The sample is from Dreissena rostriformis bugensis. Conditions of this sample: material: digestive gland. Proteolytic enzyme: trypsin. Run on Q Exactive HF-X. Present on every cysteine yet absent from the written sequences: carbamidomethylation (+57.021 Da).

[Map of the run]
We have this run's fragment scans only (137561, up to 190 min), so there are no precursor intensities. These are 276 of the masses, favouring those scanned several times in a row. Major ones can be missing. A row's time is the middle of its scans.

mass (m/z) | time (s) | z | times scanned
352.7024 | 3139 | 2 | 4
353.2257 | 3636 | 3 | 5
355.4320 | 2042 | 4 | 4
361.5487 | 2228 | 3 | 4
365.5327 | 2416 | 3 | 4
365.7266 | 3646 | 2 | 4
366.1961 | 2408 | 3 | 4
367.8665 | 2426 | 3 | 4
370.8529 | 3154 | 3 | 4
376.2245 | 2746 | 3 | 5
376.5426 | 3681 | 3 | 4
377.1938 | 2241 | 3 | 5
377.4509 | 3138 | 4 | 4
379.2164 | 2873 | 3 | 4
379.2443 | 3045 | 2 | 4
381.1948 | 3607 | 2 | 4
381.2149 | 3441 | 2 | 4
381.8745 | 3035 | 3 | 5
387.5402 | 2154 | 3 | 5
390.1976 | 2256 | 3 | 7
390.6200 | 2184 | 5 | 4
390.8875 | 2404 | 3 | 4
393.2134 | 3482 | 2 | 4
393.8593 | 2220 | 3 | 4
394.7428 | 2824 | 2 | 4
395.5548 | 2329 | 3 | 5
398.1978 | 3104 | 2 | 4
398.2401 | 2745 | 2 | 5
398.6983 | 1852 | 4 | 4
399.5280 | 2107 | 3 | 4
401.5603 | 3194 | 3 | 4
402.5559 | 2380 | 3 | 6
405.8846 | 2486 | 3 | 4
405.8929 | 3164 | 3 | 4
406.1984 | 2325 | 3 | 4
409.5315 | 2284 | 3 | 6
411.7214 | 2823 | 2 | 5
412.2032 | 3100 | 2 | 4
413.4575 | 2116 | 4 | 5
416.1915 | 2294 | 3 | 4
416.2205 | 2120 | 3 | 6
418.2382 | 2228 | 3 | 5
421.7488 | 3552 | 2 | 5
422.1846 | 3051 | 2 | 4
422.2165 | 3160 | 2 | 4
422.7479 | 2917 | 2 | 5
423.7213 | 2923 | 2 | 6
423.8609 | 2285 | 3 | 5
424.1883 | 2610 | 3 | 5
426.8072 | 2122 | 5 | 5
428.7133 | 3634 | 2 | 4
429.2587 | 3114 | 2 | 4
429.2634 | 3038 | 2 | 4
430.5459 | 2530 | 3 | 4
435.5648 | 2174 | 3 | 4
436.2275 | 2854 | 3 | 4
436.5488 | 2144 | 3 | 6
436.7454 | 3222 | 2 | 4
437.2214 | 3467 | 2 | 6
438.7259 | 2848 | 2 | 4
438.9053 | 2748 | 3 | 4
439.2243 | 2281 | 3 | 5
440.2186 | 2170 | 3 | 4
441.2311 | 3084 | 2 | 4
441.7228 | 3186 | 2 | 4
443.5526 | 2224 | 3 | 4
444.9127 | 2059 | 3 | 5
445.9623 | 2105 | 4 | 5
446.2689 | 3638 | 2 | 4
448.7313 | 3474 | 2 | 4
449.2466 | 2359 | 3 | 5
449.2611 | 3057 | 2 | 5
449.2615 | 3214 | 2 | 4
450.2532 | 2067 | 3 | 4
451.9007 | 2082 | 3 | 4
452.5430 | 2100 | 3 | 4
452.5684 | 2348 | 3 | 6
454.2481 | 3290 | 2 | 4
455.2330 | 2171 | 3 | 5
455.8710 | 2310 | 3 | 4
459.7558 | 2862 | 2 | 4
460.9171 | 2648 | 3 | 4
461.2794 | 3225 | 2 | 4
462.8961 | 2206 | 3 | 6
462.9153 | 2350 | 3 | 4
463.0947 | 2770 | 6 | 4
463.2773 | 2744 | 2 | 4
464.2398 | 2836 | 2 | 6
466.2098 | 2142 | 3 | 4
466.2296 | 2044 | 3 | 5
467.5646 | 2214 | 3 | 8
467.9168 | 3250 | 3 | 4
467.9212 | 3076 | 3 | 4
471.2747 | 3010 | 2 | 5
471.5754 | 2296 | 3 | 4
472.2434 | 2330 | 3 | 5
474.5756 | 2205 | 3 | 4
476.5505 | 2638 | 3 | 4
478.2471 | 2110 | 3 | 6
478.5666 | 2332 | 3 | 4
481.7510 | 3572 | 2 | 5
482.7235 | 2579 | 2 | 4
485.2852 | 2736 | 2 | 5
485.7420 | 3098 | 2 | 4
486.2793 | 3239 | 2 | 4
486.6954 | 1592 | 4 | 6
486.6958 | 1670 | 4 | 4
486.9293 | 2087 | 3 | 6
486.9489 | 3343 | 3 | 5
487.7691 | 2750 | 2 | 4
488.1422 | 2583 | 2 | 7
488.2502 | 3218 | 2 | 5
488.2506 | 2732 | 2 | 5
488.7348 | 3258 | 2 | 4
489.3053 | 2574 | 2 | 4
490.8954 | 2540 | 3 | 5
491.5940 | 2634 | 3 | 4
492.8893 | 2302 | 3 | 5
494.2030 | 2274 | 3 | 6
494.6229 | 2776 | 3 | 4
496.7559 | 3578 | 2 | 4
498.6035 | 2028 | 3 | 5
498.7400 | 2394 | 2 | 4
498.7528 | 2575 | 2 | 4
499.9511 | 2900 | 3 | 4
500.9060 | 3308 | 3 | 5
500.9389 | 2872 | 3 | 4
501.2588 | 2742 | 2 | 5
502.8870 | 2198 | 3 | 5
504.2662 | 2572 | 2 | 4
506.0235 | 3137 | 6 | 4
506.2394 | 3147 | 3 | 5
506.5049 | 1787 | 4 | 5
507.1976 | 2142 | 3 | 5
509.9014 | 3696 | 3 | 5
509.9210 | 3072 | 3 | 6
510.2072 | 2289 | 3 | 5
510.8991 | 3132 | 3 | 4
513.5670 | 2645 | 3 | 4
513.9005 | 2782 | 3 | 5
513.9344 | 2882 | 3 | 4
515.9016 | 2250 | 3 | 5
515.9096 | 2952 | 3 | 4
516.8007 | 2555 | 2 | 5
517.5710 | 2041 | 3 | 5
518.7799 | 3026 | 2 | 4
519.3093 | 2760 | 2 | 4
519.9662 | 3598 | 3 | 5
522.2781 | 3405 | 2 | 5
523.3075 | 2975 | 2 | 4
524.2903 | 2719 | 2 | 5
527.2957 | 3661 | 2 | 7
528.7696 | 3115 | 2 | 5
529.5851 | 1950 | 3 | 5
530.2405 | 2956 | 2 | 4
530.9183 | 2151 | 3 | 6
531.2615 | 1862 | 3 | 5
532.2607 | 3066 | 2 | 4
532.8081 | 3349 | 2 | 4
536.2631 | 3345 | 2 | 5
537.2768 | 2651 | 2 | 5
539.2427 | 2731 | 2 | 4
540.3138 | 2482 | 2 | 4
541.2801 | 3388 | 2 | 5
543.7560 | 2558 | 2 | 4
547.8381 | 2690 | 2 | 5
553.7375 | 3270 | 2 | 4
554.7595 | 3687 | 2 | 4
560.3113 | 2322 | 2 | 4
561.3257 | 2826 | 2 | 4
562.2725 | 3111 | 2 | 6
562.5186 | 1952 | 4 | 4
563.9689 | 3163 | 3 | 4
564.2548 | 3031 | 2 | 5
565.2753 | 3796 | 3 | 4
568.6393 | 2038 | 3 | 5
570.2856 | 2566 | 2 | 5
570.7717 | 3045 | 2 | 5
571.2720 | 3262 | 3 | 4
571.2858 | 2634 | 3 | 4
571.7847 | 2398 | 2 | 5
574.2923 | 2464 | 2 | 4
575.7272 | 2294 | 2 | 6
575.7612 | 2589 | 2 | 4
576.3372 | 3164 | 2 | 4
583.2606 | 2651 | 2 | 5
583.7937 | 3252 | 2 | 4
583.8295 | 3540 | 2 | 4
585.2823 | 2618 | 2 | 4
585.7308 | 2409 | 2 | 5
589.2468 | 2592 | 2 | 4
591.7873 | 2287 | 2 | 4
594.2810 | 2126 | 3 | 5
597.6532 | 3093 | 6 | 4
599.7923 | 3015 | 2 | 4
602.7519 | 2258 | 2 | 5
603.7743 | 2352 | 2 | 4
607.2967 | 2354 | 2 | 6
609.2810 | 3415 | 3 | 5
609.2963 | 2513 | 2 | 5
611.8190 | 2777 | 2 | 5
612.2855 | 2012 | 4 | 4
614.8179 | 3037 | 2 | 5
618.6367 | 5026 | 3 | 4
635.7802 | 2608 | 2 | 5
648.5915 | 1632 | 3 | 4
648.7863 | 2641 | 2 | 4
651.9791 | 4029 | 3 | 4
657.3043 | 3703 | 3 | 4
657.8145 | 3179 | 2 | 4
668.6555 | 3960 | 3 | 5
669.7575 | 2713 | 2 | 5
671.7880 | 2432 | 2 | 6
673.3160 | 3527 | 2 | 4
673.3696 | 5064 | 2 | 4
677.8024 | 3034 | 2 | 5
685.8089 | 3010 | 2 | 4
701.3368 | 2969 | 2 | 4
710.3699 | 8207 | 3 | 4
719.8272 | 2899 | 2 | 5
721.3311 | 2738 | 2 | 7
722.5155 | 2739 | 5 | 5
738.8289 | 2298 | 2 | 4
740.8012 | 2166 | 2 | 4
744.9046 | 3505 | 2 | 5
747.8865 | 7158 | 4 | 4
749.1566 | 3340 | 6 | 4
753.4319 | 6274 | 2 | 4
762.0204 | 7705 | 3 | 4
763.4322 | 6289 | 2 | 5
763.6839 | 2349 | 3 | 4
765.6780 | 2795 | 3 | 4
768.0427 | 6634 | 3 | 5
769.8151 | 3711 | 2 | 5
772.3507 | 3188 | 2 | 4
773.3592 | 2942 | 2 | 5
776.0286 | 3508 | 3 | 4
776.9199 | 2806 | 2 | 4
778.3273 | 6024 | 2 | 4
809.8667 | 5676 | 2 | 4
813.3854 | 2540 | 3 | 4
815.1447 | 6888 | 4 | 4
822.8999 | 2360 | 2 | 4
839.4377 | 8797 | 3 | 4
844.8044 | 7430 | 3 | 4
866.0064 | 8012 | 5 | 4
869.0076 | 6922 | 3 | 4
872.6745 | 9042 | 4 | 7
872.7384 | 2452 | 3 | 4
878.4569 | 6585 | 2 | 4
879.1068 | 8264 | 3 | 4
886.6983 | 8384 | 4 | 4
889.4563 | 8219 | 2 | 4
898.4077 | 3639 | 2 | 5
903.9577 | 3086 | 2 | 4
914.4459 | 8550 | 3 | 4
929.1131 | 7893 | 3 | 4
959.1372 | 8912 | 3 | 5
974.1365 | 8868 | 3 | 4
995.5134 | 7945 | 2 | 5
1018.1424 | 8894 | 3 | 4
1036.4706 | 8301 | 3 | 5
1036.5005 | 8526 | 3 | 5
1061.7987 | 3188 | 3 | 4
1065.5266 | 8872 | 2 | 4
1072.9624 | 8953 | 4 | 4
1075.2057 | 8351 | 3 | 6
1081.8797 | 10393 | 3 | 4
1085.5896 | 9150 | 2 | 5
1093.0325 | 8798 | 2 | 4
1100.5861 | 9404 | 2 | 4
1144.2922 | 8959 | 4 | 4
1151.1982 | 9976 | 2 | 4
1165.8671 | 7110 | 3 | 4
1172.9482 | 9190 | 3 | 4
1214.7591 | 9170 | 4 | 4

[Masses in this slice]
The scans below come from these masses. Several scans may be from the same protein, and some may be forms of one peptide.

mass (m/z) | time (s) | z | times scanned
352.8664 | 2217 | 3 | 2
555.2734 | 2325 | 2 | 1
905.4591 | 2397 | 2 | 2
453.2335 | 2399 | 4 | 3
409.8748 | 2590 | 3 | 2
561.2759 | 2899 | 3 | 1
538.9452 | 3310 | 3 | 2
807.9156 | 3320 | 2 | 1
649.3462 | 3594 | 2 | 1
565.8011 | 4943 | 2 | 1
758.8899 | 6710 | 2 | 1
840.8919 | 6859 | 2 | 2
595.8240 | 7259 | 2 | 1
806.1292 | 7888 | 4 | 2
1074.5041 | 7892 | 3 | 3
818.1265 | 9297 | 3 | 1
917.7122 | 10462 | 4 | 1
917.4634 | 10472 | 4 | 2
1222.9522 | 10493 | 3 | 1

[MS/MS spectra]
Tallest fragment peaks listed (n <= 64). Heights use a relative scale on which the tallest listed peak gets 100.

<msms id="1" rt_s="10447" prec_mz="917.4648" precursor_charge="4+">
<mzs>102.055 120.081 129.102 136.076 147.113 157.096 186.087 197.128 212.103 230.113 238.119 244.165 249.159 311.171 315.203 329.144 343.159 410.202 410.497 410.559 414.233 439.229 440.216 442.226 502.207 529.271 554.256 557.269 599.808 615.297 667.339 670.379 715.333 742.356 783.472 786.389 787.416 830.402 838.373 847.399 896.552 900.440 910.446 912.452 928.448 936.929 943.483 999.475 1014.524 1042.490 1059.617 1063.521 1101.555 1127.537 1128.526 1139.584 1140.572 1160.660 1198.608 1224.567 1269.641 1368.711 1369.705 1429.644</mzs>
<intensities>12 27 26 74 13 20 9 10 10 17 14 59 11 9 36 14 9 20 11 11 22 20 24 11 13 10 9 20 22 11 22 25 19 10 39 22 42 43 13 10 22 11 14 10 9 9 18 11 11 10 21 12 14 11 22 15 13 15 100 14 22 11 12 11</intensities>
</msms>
Marked peaks:
- y3 +YTR, 439.229
- y4 +D, 554.256
- y5 +L, 667.339
- y6 +Y, 830.402
- y7 +I, 943.483
- y8 +A, 1014.524
- y9 +S, 1101.555
- y10 +P, 1198.608
- y10(2+), 599.808
- y11 +A, 1269.641
- y12 +V, 1368.711
- b2 +GV, 157.096
- b4 +DG, 329.144
- b5 +I, 442.226
- b19-NH3(2+), 1042.490
- a2, 129.102
- a5, 414.233
- internal PN, 212.103
- internal PNV, 311.171
- internal NVE, 343.159
- internal PNVE, 440.216
- imm(E), 102.055
- imm(F), 120.081
- imm(Y), 136.076
- y12 iso1, 1369.705
Peptide matches:
#1 GVDGIIDFINKDCVDPNVEVVVAPSAIYLDYTR | highly likely
Protein: Triosephosphate isomerase (DPMN_130330, A0A9D4H4Y6, Dreissena polymorpha)

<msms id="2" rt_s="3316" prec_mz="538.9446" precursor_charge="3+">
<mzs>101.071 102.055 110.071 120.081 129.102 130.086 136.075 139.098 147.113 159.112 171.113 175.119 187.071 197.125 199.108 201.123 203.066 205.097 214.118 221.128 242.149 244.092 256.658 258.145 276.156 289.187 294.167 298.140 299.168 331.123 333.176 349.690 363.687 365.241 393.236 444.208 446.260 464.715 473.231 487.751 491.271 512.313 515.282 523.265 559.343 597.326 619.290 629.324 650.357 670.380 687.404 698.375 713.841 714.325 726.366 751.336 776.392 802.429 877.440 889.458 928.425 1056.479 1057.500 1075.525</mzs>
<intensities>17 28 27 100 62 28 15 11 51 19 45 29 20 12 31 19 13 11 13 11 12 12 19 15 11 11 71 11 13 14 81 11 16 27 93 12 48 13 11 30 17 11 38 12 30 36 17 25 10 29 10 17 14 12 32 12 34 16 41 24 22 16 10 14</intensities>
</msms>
Marked peaks:
- y1 +K, 147.113
- y2 +E, 276.156
- y3 +G, 333.176
- y4 +I, 446.260
- y5 +L, 559.343
- y6 +Q, 687.404
- y7 +D, 802.429
- y8 +S, 889.458
- y10 +GE, 1075.525
- b2 +RH, 294.167
- b3 +V, 393.236
- b5 +FG, 597.326
- b5(2+), 299.168
- b6 +E, 726.366
- b6(2+), 363.687
- b8 +SD, 928.425
- b8(2+), 464.715
- b9 +Q, 1056.479
- y1-H2O, 129.102
- y1-NH3, 130.086
- y2-H2O, 258.145
- y6-NH3, 670.380
- a3, 365.241
- a6, 698.375
- internal IG, 171.113
- internal GE, 187.071
- internal SD, 203.066
- internal FG, 205.097
- internal QL, 242.149
- internal DQ, 244.092
- internal SDQ, 331.123
- internal SDQL, 444.208
- imm(Q), 101.071
- imm(E), 102.055
- imm(H), 110.071
- imm(F), 120.081
Peptide matches:
#1 RHVFGESDQLIGEK | almost certain
Protein: Triosephosphate isomerase (DPMN_130330, A0A9D4H4Y6, Dreissena polymorpha)

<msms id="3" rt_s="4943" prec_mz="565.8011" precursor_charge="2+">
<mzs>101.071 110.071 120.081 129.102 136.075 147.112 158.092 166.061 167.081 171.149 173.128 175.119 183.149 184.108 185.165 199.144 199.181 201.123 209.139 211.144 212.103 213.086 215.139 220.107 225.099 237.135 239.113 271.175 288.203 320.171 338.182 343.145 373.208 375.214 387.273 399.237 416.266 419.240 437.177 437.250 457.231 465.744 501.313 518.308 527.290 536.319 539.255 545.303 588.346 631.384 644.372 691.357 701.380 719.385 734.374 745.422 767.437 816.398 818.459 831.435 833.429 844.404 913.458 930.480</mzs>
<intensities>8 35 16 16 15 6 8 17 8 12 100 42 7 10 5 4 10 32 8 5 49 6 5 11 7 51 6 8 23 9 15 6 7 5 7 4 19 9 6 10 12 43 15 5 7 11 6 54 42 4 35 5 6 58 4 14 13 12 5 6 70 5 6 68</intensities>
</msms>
Marked peaks:
- y1 +R, 175.119
- y2 +I, 288.203
- y3 +V, 387.273
- y4 +N, 501.313
- y5 +S, 588.346
- y6 +M, 719.385
- y7 +N, 833.429
- y8 +P, 930.480
- y8(2+), 465.744
- b2 +SL, 201.123
- y1-NH3, 158.092
- y2-NH3, 271.175
- y6-H2O, 701.380
- y7-NH3, 816.398
- y8-NH3, 913.458
- y8-NH3(2+), 457.231
- a2, 173.128
- internal LP-CO, 183.149
- internal PN-CO, 184.108
- internal LP, 211.144
- internal PN, 212.103
- internal PNM, 343.145
Peptide matches:
#1 SLPNMSNVIR | almost certain
Protein: Uncharacterized protein (DPMN_102053, A0A9D4R8U3, Dreissena polymorpha)

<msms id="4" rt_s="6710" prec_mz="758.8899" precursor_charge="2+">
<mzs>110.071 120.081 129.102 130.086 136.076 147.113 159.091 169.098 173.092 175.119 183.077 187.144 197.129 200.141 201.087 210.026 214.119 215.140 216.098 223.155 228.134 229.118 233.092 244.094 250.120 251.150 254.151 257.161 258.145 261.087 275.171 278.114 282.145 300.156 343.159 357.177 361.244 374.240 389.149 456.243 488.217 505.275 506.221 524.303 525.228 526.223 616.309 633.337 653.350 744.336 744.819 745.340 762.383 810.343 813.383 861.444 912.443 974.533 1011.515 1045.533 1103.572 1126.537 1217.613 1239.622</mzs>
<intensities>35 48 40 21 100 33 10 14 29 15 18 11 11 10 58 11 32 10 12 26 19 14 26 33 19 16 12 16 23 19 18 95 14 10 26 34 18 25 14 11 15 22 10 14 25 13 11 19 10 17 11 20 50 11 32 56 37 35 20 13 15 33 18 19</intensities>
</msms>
Marked peaks:
- y1 +K, 147.113
- y2 +Q, 275.171
- y3 +V, 374.240
- y4 +M, 505.275
- y5 +Q, 633.337
- y6 +E, 762.383
- y7 +V, 861.444
- y8 +L, 974.533
- y9 +E, 1103.572
- y10 +N, 1217.613
- b2 +EA, 201.087
- b3 +V, 300.156
- y1-H2O, 129.102
- y1-NH3, 130.086
- y2-H2O, 257.161
- y2-NH3, 258.145
- y5-NH3, 616.309
- b2-H2O, 183.077
- b3-H2O, 282.145
- b5-H2O, 525.228
- a2, 173.092
- internal VNE, 343.159
- internal NEL, 357.177
- internal EQM, 389.149
- internal VNEL, 456.243
- internal VEQM, 488.217
Peptide matches:
#1 EAVNELVEQMVQK | almost certain
Protein: Uncharacterized protein (DPMN_102053, A0A9D4R8U3, Dreissena polymorpha)
Probable second peptide in the scan: YNIDVVCEYITK, 2+, precursor 758.87. Ions: b2 278.114, y3 361.244, b4 506.221, y5 653.350, y6 813.383, y7 912.443, y8 1011.515, y9 1126.537, y10 1239.622

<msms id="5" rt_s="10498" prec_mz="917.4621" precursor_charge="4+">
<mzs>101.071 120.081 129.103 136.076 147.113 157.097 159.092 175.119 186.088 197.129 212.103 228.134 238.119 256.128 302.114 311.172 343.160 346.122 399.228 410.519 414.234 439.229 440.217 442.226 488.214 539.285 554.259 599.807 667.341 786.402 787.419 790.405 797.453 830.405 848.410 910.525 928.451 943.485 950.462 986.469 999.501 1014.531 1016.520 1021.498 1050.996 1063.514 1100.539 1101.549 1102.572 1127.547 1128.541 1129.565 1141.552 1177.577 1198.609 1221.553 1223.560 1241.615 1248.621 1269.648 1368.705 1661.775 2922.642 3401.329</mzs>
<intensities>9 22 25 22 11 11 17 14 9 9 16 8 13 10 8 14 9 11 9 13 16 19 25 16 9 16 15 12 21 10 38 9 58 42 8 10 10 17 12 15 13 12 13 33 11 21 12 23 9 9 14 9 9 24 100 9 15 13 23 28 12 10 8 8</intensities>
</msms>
The same precursor as scan 1. Shared peaks include scan 1's y6, y7, y8, y9, y10, y10(2+), y11 and y12.
Marked peaks:
- y1 +R, 175.119
- y3 +YT, 439.229
- y4 +D, 554.259
- y5 +L, 667.341
- y6 +Y, 830.405
- y7 +I, 943.485
- y8 +A, 1014.531
- y9 +S, 1101.549
- y10 +P, 1198.609
- y10(2+), 599.807
- y11 +A, 1269.648
- y12 +V, 1368.705
- b2 +GV, 157.097
- b5 +DGI, 442.226
- b15, 1661.775
- b18(2+) +PNV, 986.469
- b19(2+) +E, 1050.996
- b20(2+) +V, 1100.539
- b21-NH3(2+), 1141.552
- a2, 129.103
- a5, 414.234
- internal PN, 212.103
- internal IN, 228.134
- internal APS-H2O, 238.119
- internal APS, 256.128
- internal PNV, 311.172
- internal NVE, 343.160
- internal PNVEV, 539.285
- imm(F), 120.081
- imm(Y), 136.076
Peptide matches:
#1 GVDGIIDFINKDCVDPNVEVVVAPSAIYLDYTR | almost certain
Protein: Triosephosphate isomerase (DPMN_130330, A0A9D4H4Y6, Dreissena polymorpha)

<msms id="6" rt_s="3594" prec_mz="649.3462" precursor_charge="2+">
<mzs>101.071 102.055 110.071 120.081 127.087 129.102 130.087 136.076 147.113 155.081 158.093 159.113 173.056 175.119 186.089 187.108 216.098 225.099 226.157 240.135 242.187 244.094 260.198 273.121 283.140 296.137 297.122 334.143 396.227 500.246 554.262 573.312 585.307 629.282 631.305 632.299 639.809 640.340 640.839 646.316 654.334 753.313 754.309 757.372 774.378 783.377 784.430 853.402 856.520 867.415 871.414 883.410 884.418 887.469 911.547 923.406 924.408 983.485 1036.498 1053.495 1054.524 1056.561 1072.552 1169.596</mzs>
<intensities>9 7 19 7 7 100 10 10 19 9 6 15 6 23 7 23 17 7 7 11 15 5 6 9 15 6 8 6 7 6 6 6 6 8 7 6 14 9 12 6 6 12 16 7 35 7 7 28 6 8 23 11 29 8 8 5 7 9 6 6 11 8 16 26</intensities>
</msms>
Marked peaks:
- y1 +R, 175.119
- y6, 774.378
- y7 +L, 887.469
- y9 +GQ, 1072.552
- y10 +P, 1169.596
- y10(2+), 585.307
- b2 +KP, 226.157
- y1-NH3, 158.093
- y9-H2O, 1054.524
- precursor-H2O(2+), 640.340
- precursor-NH3(2+), 640.839
- internal PGQ, 283.140
- internal PGQL, 396.227
- imm(Q), 101.071
- imm(E), 102.055
Peptide matches:
#1 KPGQLPEEMIR | highly likely
Protein: Uncharacterized protein (DPMN_102053, A0A9D4R8U3, Dreissena polymorpha)

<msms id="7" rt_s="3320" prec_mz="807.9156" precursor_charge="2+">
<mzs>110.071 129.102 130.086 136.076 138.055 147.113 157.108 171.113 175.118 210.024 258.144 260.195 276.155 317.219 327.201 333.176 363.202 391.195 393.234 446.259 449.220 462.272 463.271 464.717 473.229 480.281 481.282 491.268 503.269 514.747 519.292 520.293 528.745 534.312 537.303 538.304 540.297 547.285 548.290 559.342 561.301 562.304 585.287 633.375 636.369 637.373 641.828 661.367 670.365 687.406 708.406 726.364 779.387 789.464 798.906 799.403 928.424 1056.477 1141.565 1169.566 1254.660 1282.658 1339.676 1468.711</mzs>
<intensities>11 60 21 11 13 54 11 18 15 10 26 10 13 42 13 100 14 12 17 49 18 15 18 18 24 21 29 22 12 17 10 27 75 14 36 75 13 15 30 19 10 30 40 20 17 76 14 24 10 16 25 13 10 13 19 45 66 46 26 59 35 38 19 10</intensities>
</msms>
The same neutral mass as scan 2, at another charge and at about the same time. The peaks in common include scan 2's b8(2+), b9, y1, y2, y3, y4, y5 and y6.
Marked peaks:
- y1 +K, 147.113
- y2 +E, 276.155
- y3 +G, 333.176
- y4 +I, 446.259
- y5 +L, 559.342
- y6 +Q, 687.406
- b3 +RHV, 393.234
- b4 +F, 540.297
- b6 +GE, 726.364
- b8 +SD, 928.424
- b8(2+), 464.717
- b9 +Q, 1056.477
- b9(2+), 528.745
- b10 +L, 1169.566
- b10(2+), 585.287
- b11 +I, 1282.658
- b11(2+), 641.828
- b12 +G, 1339.676
- b13 +E, 1468.711
- y1-H2O, 129.102
- y1-NH3, 130.086
- y2-H2O, 258.144
- y6-NH3, 670.365
- a10, 1141.565
- a11, 1254.660
- precursor-H2O(2+), 798.906
- precursor-NH3(2+), 799.403
- internal IG, 171.113
- imm(H), 110.071
Peptide matches:
#1 RHVFGESDQLIGEK | almost certain
Protein: Triosephosphate isomerase (DPMN_130330, A0A9D4H4Y6, Dreissena polymorpha)

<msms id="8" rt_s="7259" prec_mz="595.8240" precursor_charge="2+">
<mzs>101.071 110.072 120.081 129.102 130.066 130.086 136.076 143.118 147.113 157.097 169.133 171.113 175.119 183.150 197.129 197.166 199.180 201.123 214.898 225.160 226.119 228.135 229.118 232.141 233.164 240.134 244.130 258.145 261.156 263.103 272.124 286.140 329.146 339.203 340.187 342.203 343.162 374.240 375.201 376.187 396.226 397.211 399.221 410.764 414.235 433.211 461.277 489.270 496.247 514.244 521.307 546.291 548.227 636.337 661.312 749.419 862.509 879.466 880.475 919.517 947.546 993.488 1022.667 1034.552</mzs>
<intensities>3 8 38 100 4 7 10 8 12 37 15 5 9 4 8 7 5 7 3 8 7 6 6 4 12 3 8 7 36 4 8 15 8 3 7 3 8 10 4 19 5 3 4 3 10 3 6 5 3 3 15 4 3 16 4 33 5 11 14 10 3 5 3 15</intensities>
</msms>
Marked peaks:
- y1 +K, 147.113
- y2 +N, 261.156
- y3 +I, 374.240
- y4 +F, 521.307
- y5 +D, 636.337
- y6 +I, 749.419
- y7 +I, 862.509
- y8 +G, 919.517
- y9 +D, 1034.552
- b2 +GV, 157.097
- b3 +D, 272.124
- b4 +G, 329.146
- y1-NH3, 130.086
- a2, 129.102
- a3, 244.130
- internal GI-CO, 143.118
- internal GI, 171.113
- internal ID-CO, 201.123
- internal IN, 228.135
- internal ID, 229.118
- internal DF, 263.103
- internal DGI, 286.140
- internal IID, 342.203
- internal FIN, 375.201
- internal IDF, 376.187
- internal DGII, 399.221
- internal IIDF, 489.270
- imm(F), 120.081
Peptide matches:
#1 GVDGIIDFINK | almost certain
Protein: Triosephosphate isomerase (DPMN_130330, A0A9D4H4Y6, Dreissena polymorpha)

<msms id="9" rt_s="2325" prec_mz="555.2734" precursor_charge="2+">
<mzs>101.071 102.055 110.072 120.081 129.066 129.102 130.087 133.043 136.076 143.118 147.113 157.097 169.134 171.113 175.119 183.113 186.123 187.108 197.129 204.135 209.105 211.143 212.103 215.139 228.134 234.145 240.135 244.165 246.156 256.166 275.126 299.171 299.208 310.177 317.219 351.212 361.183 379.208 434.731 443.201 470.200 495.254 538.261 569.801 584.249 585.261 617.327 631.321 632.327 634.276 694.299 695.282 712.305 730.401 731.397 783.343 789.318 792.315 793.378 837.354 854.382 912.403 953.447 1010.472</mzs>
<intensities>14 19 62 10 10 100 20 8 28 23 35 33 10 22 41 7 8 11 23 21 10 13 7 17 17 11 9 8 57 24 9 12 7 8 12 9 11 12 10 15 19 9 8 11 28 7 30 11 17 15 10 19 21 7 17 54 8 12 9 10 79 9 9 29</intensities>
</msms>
Marked peaks:
- y1 +K, 147.113
- y2 +Y, 310.177
- y3 +C, 470.200
- y4 +N, 584.249
- y5 +Q, 712.305
- y6 +A, 783.343
- y7 +A, 854.382
- y8 +V, 953.447
- y9 +G, 1010.472
- b2 +VG, 157.097
- b3 +V, 256.166
- y1-NH3, 130.087
- y5-NH3, 695.282
- y7-NH3, 837.354
- a2, 129.102
- internal VA-CO, 143.118
- internal VA, 171.113
- internal GVA, 228.134
- internal GVAA, 299.171
- imm(Q), 101.071
- imm(C(cam)), 133.043
- imm(Y), 136.076
Peptide matches:
#1 VGVAAQNCYK | almost certain
Protein: Triosephosphate isomerase (DPMN_130330, A0A9D4H4Y6, Dreissena polymorpha)

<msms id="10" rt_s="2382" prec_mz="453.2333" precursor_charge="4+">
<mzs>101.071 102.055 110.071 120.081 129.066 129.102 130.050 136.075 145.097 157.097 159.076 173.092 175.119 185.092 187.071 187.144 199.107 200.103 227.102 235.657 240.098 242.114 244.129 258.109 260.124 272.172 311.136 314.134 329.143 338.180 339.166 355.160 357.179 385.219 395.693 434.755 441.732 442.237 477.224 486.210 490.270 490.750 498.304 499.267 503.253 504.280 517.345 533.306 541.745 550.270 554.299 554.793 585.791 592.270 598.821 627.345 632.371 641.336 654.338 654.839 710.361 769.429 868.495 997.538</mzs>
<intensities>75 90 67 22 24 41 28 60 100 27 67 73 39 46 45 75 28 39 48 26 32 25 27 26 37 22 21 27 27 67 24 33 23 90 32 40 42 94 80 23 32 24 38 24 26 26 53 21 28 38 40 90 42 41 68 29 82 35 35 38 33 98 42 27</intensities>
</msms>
Marked peaks:
- y4, 517.345
- y5 +D, 632.371
- y6 +H, 769.429
- y6(2+), 385.219
- y7 +V, 868.495
- y7(2+), 434.755
- y8 +E, 997.538
- y10(2+) +AQ, 598.821
- y11(3+) +Q, 442.237
- b2 +TA, 173.092
- b3 +S, 260.124
- b4 +P, 357.179
- y1-H2O, 129.102
- y8-H2O(2+), 490.270
- y9-H2O(2+), 554.299
- y9-NH3(2+), 554.793
- y11-NH3(2+), 654.338
- b3-H2O, 242.114
- b4-H2O, 339.166
- a2, 145.097
- internal SP-CO, 157.097
- internal AS, 159.076
- internal SP, 185.092
- internal PE-CO, 199.107
- internal QA, 200.103
- internal PE, 227.102
- internal EQ-H2O, 240.098
- internal EQ, 258.109
- internal EQA-H2O, 311.136
- internal SPE, 314.134
- internal EQA, 329.143
- internal PEQ, 355.160
- imm(Q), 101.071
- imm(E), 102.055
- imm(H), 110.071
- y11-NH3(2+) iso1, 654.839
Peptide matches:
#1 TASPEQAQEVHDTLRK | almost certain
Protein: Triosephosphate isomerase (DPMN_130330, A0A9D4H4Y6, Dreissena polymorpha)

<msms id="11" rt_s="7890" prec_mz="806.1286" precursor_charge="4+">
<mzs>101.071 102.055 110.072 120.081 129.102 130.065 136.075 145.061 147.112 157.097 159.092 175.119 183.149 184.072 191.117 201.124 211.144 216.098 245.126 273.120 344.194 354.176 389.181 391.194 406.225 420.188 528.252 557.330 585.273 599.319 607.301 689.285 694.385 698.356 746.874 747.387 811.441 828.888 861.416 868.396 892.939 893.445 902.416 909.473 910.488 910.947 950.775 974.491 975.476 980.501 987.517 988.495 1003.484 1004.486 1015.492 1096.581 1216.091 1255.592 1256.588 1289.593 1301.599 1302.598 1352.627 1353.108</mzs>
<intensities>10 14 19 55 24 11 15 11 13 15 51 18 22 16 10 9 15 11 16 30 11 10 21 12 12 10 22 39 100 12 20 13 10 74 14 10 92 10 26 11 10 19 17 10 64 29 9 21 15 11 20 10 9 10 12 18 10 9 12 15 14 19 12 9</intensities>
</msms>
Marked peaks:
- y1 +R, 175.119
- y3 +SE, 391.194
- y4 +H, 528.252
- y5 +G, 585.273
- y6 +L, 698.356
- y7 +I, 811.441
- y7(2+), 406.225
- y9 +WV, 1096.581
- y14(2+), 828.888
- y15(2+) +K, 892.939
- y23(2+), 1301.599
- y25(3+) +FT, 950.775
- b2 +VG, 157.097
- b5-H2O, 354.176
- a2, 129.102
- internal GS, 145.061
- internal SGA, 216.098
- internal NSA, 273.120
- imm(E), 102.055
- imm(H), 110.072
- imm(F), 120.081
- imm(W), 159.092
- y15(2+) iso1, 893.445
Peptide matches:
#1 VGSGAFTGDNSAEMIKDVGCEWVILGHSER | highly likely
Protein: Triosephosphate isomerase (DPMN_130330, A0A9D4H4Y6, Dreissena polymorpha)

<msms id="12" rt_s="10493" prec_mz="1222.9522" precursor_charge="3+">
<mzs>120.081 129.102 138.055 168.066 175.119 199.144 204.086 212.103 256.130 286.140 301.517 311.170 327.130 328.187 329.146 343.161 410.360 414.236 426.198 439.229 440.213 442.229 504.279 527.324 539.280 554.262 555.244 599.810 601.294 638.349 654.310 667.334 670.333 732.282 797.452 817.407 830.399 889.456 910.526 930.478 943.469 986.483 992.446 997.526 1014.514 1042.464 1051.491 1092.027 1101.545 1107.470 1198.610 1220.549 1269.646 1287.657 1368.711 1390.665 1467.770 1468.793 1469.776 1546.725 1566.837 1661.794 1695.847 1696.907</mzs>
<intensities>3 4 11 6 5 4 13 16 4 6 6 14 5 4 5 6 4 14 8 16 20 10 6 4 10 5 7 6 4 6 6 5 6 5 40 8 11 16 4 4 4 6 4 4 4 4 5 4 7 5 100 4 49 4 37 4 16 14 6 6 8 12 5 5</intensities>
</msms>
The same neutral mass as scan 1, at another charge. Recurring here: that scan's y5, y6, y8, y9, y10, y10(2+), y11 and y12.
Marked peaks:
- y1 +R, 175.119
- y3 +YT, 439.229
- y4 +D, 554.262
- y5 +L, 667.334
- y6 +Y, 830.399
- y8 +AI, 1014.514
- y9 +S, 1101.545
- y10 +P, 1198.610
- y10(2+), 599.810
- y11 +A, 1269.646
- y12 +V, 1368.711
- y13 +V, 1467.770
- y14 +V, 1566.837
- b4, 329.146
- b5 +I, 442.229
- b7 +ID, 670.333
- b8 +F, 817.407
- b9 +I, 930.478
- b12 +NKD, 1287.657
- b15 +CVD, 1661.794
- b18(2+) +PNV, 986.483
- y16-NH3(2+), 889.456
- b20-NH3(2+), 1092.027
- a2, 129.102
- a5, 414.236
- internal VV, 199.144
- internal PN, 212.103
- internal APS, 256.130
- internal DGI, 286.140
- internal PNV, 311.170
- internal DPN, 327.130
- internal VEV, 328.187
- internal NVE, 343.161
- internal VDPN, 426.198
- internal PNVE, 440.213
- internal PNVEV, 539.280
- internal YLDY, 555.244
- internal PNVEVV, 638.349
- imm(F), 120.081
Peptide matches:
#1 GVDGIIDFINKDCVDPNVEVVVAPSAIYLDYTR | almost certain
Protein: Triosephosphate isomerase (DPMN_130330, A0A9D4H4Y6, Dreissena polymorpha)

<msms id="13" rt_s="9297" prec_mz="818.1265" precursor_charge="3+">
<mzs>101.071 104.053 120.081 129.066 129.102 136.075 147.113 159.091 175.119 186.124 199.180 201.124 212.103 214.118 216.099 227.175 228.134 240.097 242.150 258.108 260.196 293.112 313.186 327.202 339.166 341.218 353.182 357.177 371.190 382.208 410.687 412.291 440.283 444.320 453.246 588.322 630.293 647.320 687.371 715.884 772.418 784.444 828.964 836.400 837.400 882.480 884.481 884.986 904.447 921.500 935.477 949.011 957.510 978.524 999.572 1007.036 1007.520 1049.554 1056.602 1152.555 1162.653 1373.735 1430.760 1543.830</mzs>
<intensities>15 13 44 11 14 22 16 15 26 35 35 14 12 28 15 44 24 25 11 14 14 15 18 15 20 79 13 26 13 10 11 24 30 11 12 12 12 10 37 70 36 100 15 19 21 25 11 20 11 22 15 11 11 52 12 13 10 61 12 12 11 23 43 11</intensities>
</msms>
Marked peaks:
- y1 +R, 175.119
- y4 +WNL, 588.322
- y6 +PV, 784.444
- y7 +H, 921.500
- y8 +G, 978.524
- y9 +A, 1049.554
- y10 +I, 1162.653
- y12 +PN, 1373.735
- y12(2+), 687.371
- y13 +G, 1430.760
- y13(2+), 715.884
- y14 +I, 1543.830
- y14(2+), 772.418
- y15(2+) +L, 828.964
- y17(2+) +EQ, 957.510
- y18(2+) +V, 1007.036
- y19(2+) +V, 1056.602
- b2 +LL, 227.175
- b3 +N, 341.218
- b4 +V, 440.283
- y16-NH3(2+), 884.481
- y17-NH3(2+), 949.011
- a2, 199.180
- a4, 412.291
- internal AG, 129.066
- internal NV-CO, 186.124
- internal PN, 212.103
- internal NV, 214.118
- internal LN, 228.134
- internal EQ-H2O, 240.097
- internal QL, 242.150
- internal EQ, 258.108
- internal NVV, 313.186
- internal LNV, 327.202
- internal VEQ-H2O, 339.166
- internal EQL-H2O, 353.182
- internal VEQ, 357.177
- internal EQL, 371.190
- internal IGPN, 382.208
- internal PNIAG, 453.246
- imm(Q), 101.071
- imm(W), 159.091
- y16-NH3(2+) iso1, 884.986
Peptide matches:
#1 LLNVVEQLIGPNIAGHPVWNLR | highly likely
Protein: Uncharacterized protein (DPMN_102053, A0A9D4R8U3, Dreissena polymorpha)

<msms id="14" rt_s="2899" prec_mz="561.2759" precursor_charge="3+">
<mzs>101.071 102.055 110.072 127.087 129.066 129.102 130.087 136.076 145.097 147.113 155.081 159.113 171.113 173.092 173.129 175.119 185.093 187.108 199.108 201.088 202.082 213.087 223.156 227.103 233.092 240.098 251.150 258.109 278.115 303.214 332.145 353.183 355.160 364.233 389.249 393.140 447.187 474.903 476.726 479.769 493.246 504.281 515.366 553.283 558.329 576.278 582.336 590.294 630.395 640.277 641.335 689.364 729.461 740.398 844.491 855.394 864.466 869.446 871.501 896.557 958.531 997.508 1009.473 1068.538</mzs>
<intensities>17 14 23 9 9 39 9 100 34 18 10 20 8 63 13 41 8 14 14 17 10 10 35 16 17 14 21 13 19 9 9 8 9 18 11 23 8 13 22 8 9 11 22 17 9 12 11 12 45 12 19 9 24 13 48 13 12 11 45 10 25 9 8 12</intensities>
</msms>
Against scan 10, this peptide measures about 128.10 Da lighter. The peaks in common include that scan's b2. Shifted by that mass: scan 10's y4 to 389.249 (y3 here), y5 to 504.281 (y4 here), y6 to 641.335 (y5 here), y7 to 740.398 (y6 here), y8 to 869.446 (y7 here).
Marked peaks:
- y1 +R, 175.119
- y3 +TL, 389.249
- y4 +D, 504.281
- y5 +H, 641.335
- y6 +V, 740.398
- y7 +E, 869.446
- y8 +Q, 997.508
- y9 +A, 1068.538
- y12(3+) +PEQ, 474.903
- b2 +TA, 173.092
- y10-NH3(2+), 590.294
- b2-H2O, 155.081
- a2, 145.097
- internal PEQ, 355.160
- imm(Q), 101.071
- imm(E), 102.055
- imm(H), 110.072
Peptide matches:
#1 TASPEQAQEVHDTLR | almost certain
Protein: Triosephosphate isomerase (DPMN_130330, A0A9D4H4Y6, Dreissena polymorpha)

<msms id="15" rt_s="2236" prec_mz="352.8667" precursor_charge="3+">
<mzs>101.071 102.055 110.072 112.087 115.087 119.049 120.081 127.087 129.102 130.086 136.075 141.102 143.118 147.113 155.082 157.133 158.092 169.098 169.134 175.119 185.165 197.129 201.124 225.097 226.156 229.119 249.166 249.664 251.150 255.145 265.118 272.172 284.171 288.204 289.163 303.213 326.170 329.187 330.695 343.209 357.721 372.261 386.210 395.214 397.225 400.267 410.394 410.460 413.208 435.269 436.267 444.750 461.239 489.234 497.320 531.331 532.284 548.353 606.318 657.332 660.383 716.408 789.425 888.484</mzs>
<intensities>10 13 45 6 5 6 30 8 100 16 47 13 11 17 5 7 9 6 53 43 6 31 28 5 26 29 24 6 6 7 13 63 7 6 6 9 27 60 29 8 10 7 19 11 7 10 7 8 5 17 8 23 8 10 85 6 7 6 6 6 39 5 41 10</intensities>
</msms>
Marked peaks: no assignments
Peptide matches: unidentified

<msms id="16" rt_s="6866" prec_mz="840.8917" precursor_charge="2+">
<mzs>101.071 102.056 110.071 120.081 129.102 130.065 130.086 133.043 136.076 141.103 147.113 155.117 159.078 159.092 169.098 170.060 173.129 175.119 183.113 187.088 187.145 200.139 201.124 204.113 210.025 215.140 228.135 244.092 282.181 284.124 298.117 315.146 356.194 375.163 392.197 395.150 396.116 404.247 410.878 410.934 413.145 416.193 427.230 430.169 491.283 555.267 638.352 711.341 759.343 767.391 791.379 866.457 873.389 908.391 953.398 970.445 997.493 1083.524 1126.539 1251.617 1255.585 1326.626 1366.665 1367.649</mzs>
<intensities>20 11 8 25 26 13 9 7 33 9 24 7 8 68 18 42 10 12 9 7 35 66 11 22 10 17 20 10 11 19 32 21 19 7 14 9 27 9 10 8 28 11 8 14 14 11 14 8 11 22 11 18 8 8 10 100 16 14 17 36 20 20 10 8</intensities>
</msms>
Marked peaks:
- y1 +K, 147.113
- y3 +NM, 392.197
- y4 +Y, 555.267
- y6 +GF, 759.343
- y7 +N, 873.389
- y8 +P, 970.445
- y9 +L, 1083.524
- y11 +PA, 1251.617
- y12 +D, 1366.665
- b2 +WQ, 315.146
- b3 +D, 430.169
- b6 +PAL, 711.341
- b10, 1126.539
- y1-H2O, 129.102
- y1-NH3, 130.086
- y3-NH3, 375.163
- b2-NH3, 298.117
- b3-NH3, 413.145
- b7-NH3, 791.379
- internal PA-CO, 141.103
- internal PA, 169.098
- internal QD, 244.092
- internal PAL, 282.181
- internal DPA, 284.124
- internal PNGF, 416.193
- imm(Q), 101.071
- imm(F), 120.081
- imm(Y), 136.076
- imm(W), 159.092
Peptide matches:
#1 WQDPALPNGFYNMK | almost certain
Protein: Uncharacterized protein (DPMN_102053, A0A9D4R8U3, Dreissena polymorpha)

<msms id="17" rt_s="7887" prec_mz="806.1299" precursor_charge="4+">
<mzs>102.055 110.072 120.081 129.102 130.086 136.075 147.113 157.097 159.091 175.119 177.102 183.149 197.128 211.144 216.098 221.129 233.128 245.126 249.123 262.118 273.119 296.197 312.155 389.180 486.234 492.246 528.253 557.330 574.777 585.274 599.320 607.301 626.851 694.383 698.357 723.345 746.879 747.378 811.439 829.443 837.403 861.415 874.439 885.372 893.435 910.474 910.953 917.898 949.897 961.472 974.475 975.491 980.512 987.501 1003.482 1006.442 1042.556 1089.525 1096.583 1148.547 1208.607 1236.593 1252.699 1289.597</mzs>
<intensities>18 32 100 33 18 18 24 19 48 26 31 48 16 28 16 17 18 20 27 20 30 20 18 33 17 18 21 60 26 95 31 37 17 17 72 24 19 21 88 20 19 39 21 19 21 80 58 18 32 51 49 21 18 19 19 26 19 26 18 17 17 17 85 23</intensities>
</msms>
Same precursor as scan 11 and at about the same time. Shared peaks include scan 11's b2, y1, y4, y5, y6, y7 and y9.
Marked peaks:
- y1 +R, 175.119
- y4 +HSE, 528.253
- y5 +G, 585.274
- y6 +L, 698.357
- y7 +I, 811.439
- y9 +WV, 1096.583
- b2 +VG, 157.097
- y10-NH3, 1208.607
- a2, 129.102
- internal SGA, 216.098
- internal NSA, 273.119
- imm(E), 102.055
- imm(H), 110.072
- imm(F), 120.081
- imm(W), 159.091
Peptide matches:
#1 VGSGAFTGDNSAEMIKDVGCEWVILGHSER | highly likely
Protein: Triosephosphate isomerase (DPMN_130330, A0A9D4H4Y6, Dreissena polymorpha)

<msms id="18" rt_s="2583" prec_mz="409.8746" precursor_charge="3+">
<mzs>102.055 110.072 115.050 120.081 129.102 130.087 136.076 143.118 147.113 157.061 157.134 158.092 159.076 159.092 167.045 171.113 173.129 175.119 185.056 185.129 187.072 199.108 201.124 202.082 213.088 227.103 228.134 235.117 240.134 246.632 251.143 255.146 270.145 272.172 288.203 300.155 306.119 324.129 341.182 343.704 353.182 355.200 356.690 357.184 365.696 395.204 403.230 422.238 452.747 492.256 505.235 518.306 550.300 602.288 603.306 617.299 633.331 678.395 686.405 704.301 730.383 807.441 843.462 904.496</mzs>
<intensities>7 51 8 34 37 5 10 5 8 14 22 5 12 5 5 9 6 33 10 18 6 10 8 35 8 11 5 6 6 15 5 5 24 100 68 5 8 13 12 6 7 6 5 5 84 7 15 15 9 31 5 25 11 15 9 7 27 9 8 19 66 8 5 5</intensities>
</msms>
Marked peaks:
- y1 +R, 175.119
- y2 +I, 288.203
- y3 +D, 403.230
- y4 +F, 550.300
- y5 +K, 678.395
- y6 +E, 807.441
- y7 +P, 904.496
- y7(2+), 452.747
- b2 +DA, 187.072
- b3 +H, 324.129
- y1-NH3, 158.092
- b3-H2O, 306.119
- a2, 159.076
- internal PEK, 355.200
- internal HPEK, 492.256
- imm(E), 102.055
- imm(H), 110.072
- imm(F), 120.081
Peptide matches:
#1 DAHPEKFDIR | almost certain
Protein: Uncharacterized protein (DPMN_102053, A0A9D4R8U3, Dreissena polymorpha)

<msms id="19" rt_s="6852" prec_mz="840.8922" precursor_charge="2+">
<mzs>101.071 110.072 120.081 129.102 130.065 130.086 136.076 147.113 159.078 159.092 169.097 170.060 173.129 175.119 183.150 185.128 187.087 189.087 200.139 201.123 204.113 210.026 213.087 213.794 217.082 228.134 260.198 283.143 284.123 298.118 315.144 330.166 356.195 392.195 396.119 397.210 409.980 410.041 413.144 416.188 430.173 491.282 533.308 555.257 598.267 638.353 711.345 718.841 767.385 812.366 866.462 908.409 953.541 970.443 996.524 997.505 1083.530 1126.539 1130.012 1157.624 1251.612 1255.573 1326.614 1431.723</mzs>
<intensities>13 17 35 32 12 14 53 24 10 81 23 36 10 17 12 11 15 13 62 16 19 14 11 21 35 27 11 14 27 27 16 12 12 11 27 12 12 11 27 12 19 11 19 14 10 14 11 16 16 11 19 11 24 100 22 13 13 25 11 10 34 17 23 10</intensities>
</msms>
Same precursor as scan 16 and at about the same time. Shared peaks include that scan's b6, b10, y1, y3, y4, y8, y9 and y11.
Marked peaks:
- y1 +K, 147.113
- y3 +NM, 392.195
- y4 +Y, 555.257
- y8, 970.443
- y9 +L, 1083.530
- y11 +PA, 1251.612
- b2 +WQ, 315.144
- b3 +D, 430.173
- b5 +PA, 598.267
- b6 +L, 711.345
- b10, 1126.539
- y1-H2O, 129.102
- y1-NH3, 130.086
- b2-NH3, 298.118
- b3-NH3, 413.144
- internal DPA, 284.123
- internal DPAL, 397.210
- imm(Q), 101.071
- imm(F), 120.081
- imm(Y), 136.076
- imm(W), 159.092
Peptide matches:
#1 WQDPALPNGFYNMK | almost certain
Protein: Uncharacterized protein (DPMN_102053, A0A9D4R8U3, Dreissena polymorpha)

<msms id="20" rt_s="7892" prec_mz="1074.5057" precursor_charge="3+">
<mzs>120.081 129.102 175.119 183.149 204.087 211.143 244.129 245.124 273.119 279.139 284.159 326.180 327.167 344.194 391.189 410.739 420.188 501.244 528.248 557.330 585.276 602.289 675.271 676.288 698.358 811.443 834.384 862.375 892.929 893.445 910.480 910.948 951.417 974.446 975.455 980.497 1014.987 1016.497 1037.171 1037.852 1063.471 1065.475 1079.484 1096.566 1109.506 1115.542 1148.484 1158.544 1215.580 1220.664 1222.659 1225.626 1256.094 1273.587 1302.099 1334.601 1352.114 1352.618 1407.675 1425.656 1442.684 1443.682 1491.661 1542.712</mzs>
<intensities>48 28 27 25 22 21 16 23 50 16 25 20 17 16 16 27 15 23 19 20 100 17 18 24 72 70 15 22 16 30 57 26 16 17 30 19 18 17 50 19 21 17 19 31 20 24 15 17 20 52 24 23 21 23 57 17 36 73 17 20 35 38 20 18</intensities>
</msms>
The same neutral mass as scan 17, in a different charge state and at about the same time. The peaks in common include scan 17's y1, y4, y5, y6 and y7.
Marked peaks:
- y1 +R, 175.119
- y3 +SE, 391.189
- y4 +H, 528.248
- y5 +G, 585.276
- y6 +L, 698.358
- y7 +I, 811.443
- y10 +EWV, 1225.626
- y12 +GC, 1442.684
- y15(2+) +KDV, 892.929
- y17(2+) +MI, 1014.987
- y20(2+) +SAE, 1158.544
- y21(2+) +N, 1215.580
- y24(2+) +TGD, 1352.114
- y25(2+) +F, 1425.656
- b3 +VGS, 244.129
- b21(2+), 1063.471
- b6-H2O, 501.244
- b7-H2O, 602.289
- a2, 129.102
- internal NSA, 273.119
- imm(F), 120.081
- y24(2+) iso1, 1352.618
- y12 iso1, 1443.682
Peptide matches:
#1 VGSGAFTGDNSAEMIKDVGCEWVILGHSER | almost certain
Protein: Triosephosphate isomerase (DPMN_130330, A0A9D4H4Y6, Dreissena polymorpha)

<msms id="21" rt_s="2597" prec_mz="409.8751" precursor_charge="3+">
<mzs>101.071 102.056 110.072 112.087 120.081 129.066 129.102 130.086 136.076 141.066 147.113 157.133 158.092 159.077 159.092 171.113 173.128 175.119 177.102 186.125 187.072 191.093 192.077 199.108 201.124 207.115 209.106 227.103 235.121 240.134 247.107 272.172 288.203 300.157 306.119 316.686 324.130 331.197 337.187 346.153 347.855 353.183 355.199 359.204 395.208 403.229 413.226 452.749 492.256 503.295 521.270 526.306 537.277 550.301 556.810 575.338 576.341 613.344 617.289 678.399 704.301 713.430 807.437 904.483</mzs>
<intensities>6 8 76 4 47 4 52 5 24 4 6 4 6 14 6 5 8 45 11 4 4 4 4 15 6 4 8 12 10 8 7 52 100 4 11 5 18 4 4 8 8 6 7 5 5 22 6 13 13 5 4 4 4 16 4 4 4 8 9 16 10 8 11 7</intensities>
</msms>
The same precursor as scan 18 and at about the same time. Shared peaks include scan 18's y1, y2, y3, y4, y5, y6, y7 and y7(2+).
Marked peaks:
- y1 +R, 175.119
- y2 +I, 288.203
- y3 +D, 403.229
- y4 +F, 550.301
- y5 +K, 678.399
- y6 +E, 807.437
- y7 +P, 904.483
- y7(2+), 452.749
- y8(3+) +H, 347.855
- b2 +DA, 187.072
- b3 +H, 324.130
- y1-NH3, 158.092
- b3-H2O, 306.119
- a2, 159.077
- internal PE-CO, 199.108
- internal AH, 209.106
- internal PE, 227.103
- internal HP, 235.121
- internal PEK-H2O, 337.187
- internal PEK, 355.199
- internal HPEK, 492.256
- internal PEKFD, 617.289
- imm(E), 102.056
- imm(H), 110.072
- imm(R-NH3), 112.087
- imm(F), 120.081
Peptide matches:
#1 DAHPEKFDIR | almost certain
Protein: Uncharacterized protein (DPMN_102053, A0A9D4R8U3, Dreissena polymorpha)

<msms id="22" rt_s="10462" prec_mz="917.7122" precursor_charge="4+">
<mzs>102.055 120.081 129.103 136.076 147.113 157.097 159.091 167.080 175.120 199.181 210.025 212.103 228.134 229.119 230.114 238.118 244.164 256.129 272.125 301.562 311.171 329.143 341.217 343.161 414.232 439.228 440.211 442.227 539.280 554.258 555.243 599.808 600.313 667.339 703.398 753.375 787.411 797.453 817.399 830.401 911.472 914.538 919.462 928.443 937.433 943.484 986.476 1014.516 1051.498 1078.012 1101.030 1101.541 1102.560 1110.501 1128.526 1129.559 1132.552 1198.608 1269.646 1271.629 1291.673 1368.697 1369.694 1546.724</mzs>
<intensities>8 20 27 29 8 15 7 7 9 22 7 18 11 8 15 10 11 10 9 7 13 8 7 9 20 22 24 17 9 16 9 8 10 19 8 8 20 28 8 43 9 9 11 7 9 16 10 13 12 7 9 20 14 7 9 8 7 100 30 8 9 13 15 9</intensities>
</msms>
Marked peaks:
- y1 +R, 175.120
- y3 +YT, 439.228
- y4 +D, 554.258
- y5 +L, 667.339
- y6 +Y, 830.401
- y7 +I, 943.484
- y8 +A, 1014.516
- y9 +S, 1101.541
- y10 +P, 1198.608
- y10(2+), 599.808
- y11 +A, 1269.646
- y12 +V, 1368.697
- y24(2+), 1369.694
- b2 +GV, 157.097
- b3 +D, 272.125
- b4 +G, 329.143
- b5 +I, 442.227
- b8 +IDF, 817.399
- b17(2+), 937.433
- b19(2+) +VE, 1051.498
- b20(2+) +V, 1101.030
- b12-NH3, 1271.629
- b17-H2O(2+), 928.443
- a2, 129.103
- a5, 414.232
- internal PN, 212.103
- internal ID, 229.119
- internal APS-H2O, 238.118
- internal APS, 256.129
- internal PNV, 311.171
- internal NVE, 343.161
- internal PNVE, 440.211
- internal PNVEV, 539.280
- internal YLDY, 555.243
- imm(E), 102.055
- imm(F), 120.081
- imm(Y), 136.076
- y10(2+) iso1, 600.313
Peptide matches:
#1 GVDGIIDFIN(deam)KDCVDPNVEVVVAPSAIYLDYTR | about even
#2 GVDGIIDFINKDCVDPN(deam)VEVVVAPSAIYLDYTR | less likely
#3 GVDGIIDFINKDCVDPNVEVVVAPSAIYLDYTR selected as M+1 | less likely
Protein: Triosephosphate isomerase (DPMN_130330, A0A9D4H4Y6, Dreissena polymorpha)

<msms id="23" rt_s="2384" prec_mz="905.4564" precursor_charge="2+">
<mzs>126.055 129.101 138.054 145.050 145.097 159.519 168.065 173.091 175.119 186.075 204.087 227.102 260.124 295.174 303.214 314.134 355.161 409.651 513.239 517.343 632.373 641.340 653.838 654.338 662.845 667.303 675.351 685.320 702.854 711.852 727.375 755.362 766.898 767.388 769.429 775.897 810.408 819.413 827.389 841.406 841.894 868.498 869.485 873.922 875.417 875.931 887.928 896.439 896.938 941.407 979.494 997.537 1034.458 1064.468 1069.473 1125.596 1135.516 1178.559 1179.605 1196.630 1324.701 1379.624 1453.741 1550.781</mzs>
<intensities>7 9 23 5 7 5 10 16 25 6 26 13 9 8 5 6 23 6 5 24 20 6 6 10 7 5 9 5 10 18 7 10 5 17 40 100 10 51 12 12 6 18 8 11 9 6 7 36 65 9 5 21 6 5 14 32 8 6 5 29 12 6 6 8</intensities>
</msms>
Same neutral mass as scan 10, at another charge and at about the same time. The peaks in common include scan 10's b2, b3, y4, y5, y6, y7 and y8.
Marked peaks:
- y2 +RK, 303.214
- y4 +TL, 517.343
- y5 +D, 632.373
- y6 +H, 769.429
- y7 +V, 868.498
- y8 +E, 997.537
- y9 +Q, 1125.596
- y10 +A, 1196.630
- y11 +Q, 1324.701
- y11(2+), 662.845
- y12 +E, 1453.741
- y12(2+), 727.375
- y13 +P, 1550.781
- y13(2+), 775.897
- y14(2+) +S, 819.413
- b2 +TA, 173.091
- b3 +S, 260.124
- b7, 685.320
- b11, 1178.559
- y1-H2O, 129.101
- y10-NH3, 1179.605
- y11-H2O(2+), 653.838
- y11-NH3(2+), 654.338
- y13-H2O(2+), 766.898
- y13-NH3(2+), 767.388
- y14-H2O(2+), 810.408
- b7-H2O, 667.303
- a2, 145.097
- precursor-H2O(2+), 896.439
- precursor-NH3(2+), 896.938
- internal PE, 227.102
- internal SPE, 314.134
- internal PEQ, 355.161
Peptide matches:
#1 TASPEQAQEVHDTLRK | almost certain
Protein: Triosephosphate isomerase (DPMN_130330, A0A9D4H4Y6, Dreissena polymorpha)

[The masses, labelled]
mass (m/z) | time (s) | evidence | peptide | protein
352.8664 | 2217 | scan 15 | no label | -
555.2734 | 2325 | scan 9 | VGVAAQNCYK | Triosephosphate isomerase (A0A9D4H4Y6)
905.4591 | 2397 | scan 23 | TASPEQAQEVHDTLRK | Triosephosphate isomerase (A0A9D4H4Y6)
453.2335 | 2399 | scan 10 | TASPEQAQEVHDTLRK | Triosephosphate isomerase (A0A9D4H4Y6)
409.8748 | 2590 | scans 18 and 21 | DAHPEKFDIR | Uncharacterized protein (A0A9D4R8U3)
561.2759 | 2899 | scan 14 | TASPEQAQEVHDTLR | Triosephosphate isomerase (A0A9D4H4Y6)
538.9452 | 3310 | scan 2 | RHVFGESDQLIGEK | Triosephosphate isomerase (A0A9D4H4Y6)
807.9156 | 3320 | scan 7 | RHVFGESDQLIGEK | Triosephosphate isomerase (A0A9D4H4Y6)
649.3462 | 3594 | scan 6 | KPGQLPEEMIR | Uncharacterized protein (A0A9D4R8U3)
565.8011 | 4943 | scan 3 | SLPNMSNVIR | Uncharacterized protein (A0A9D4R8U3)
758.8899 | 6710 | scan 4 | EAVNELVEQMVQK | Uncharacterized protein (A0A9D4R8U3)
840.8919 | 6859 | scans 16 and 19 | WQDPALPNGFYNMK | Uncharacterized protein (A0A9D4R8U3)
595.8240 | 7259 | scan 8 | GVDGIIDFINK | Triosephosphate isomerase (A0A9D4H4Y6)
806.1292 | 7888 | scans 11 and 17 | VGSGAFTGDNSAEMIKDVGCEWVILGHSER | Triosephosphate isomerase (A0A9D4H4Y6)
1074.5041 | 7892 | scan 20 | VGSGAFTGDNSAEMIKDVGCEWVILGHSER | Triosephosphate isomerase (A0A9D4H4Y6)
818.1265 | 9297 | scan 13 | LLNVVEQLIGPNIAGHPVWNLR | Uncharacterized protein (A0A9D4R8U3)
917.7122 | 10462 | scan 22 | GVDGIIDFIN(deam)KDCVDPNVEVVVAPSAIYLDYTR (modification uncertain) | Triosephosphate isomerase (A0A9D4H4Y6)
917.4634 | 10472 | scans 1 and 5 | GVDGIIDFINKDCVDPNVEVVVAPSAIYLDYTR | Triosephosphate isomerase (A0A9D4H4Y6)
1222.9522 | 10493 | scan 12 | GVDGIIDFINKDCVDPNVEVVVAPSAIYLDYTR | Triosephosphate isomerase (A0A9D4H4Y6)

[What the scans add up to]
- Scans 1, 2, 5, 7, 8, 9, 10, 11, 12, 14, 17, 20, 22 and 23: 7 peptides of Triosephosphate isomerase (DPMN_130330, A0A9D4H4Y6, Dreissena polymorpha). These scans cover residues 21-53, 60-113 and 178-193 of its 251 residues.
- Scans 3, 4, 6, 13, 16, 18, 19 and 21: 6 peptides of Uncharacterized protein (DPMN_102053, A0A9D4R8U3, Dreissena polymorpha). These scans cover residues 14-23, 33-43, 67-79, 132-153, 253-262 and 269-282 of its 370 residues.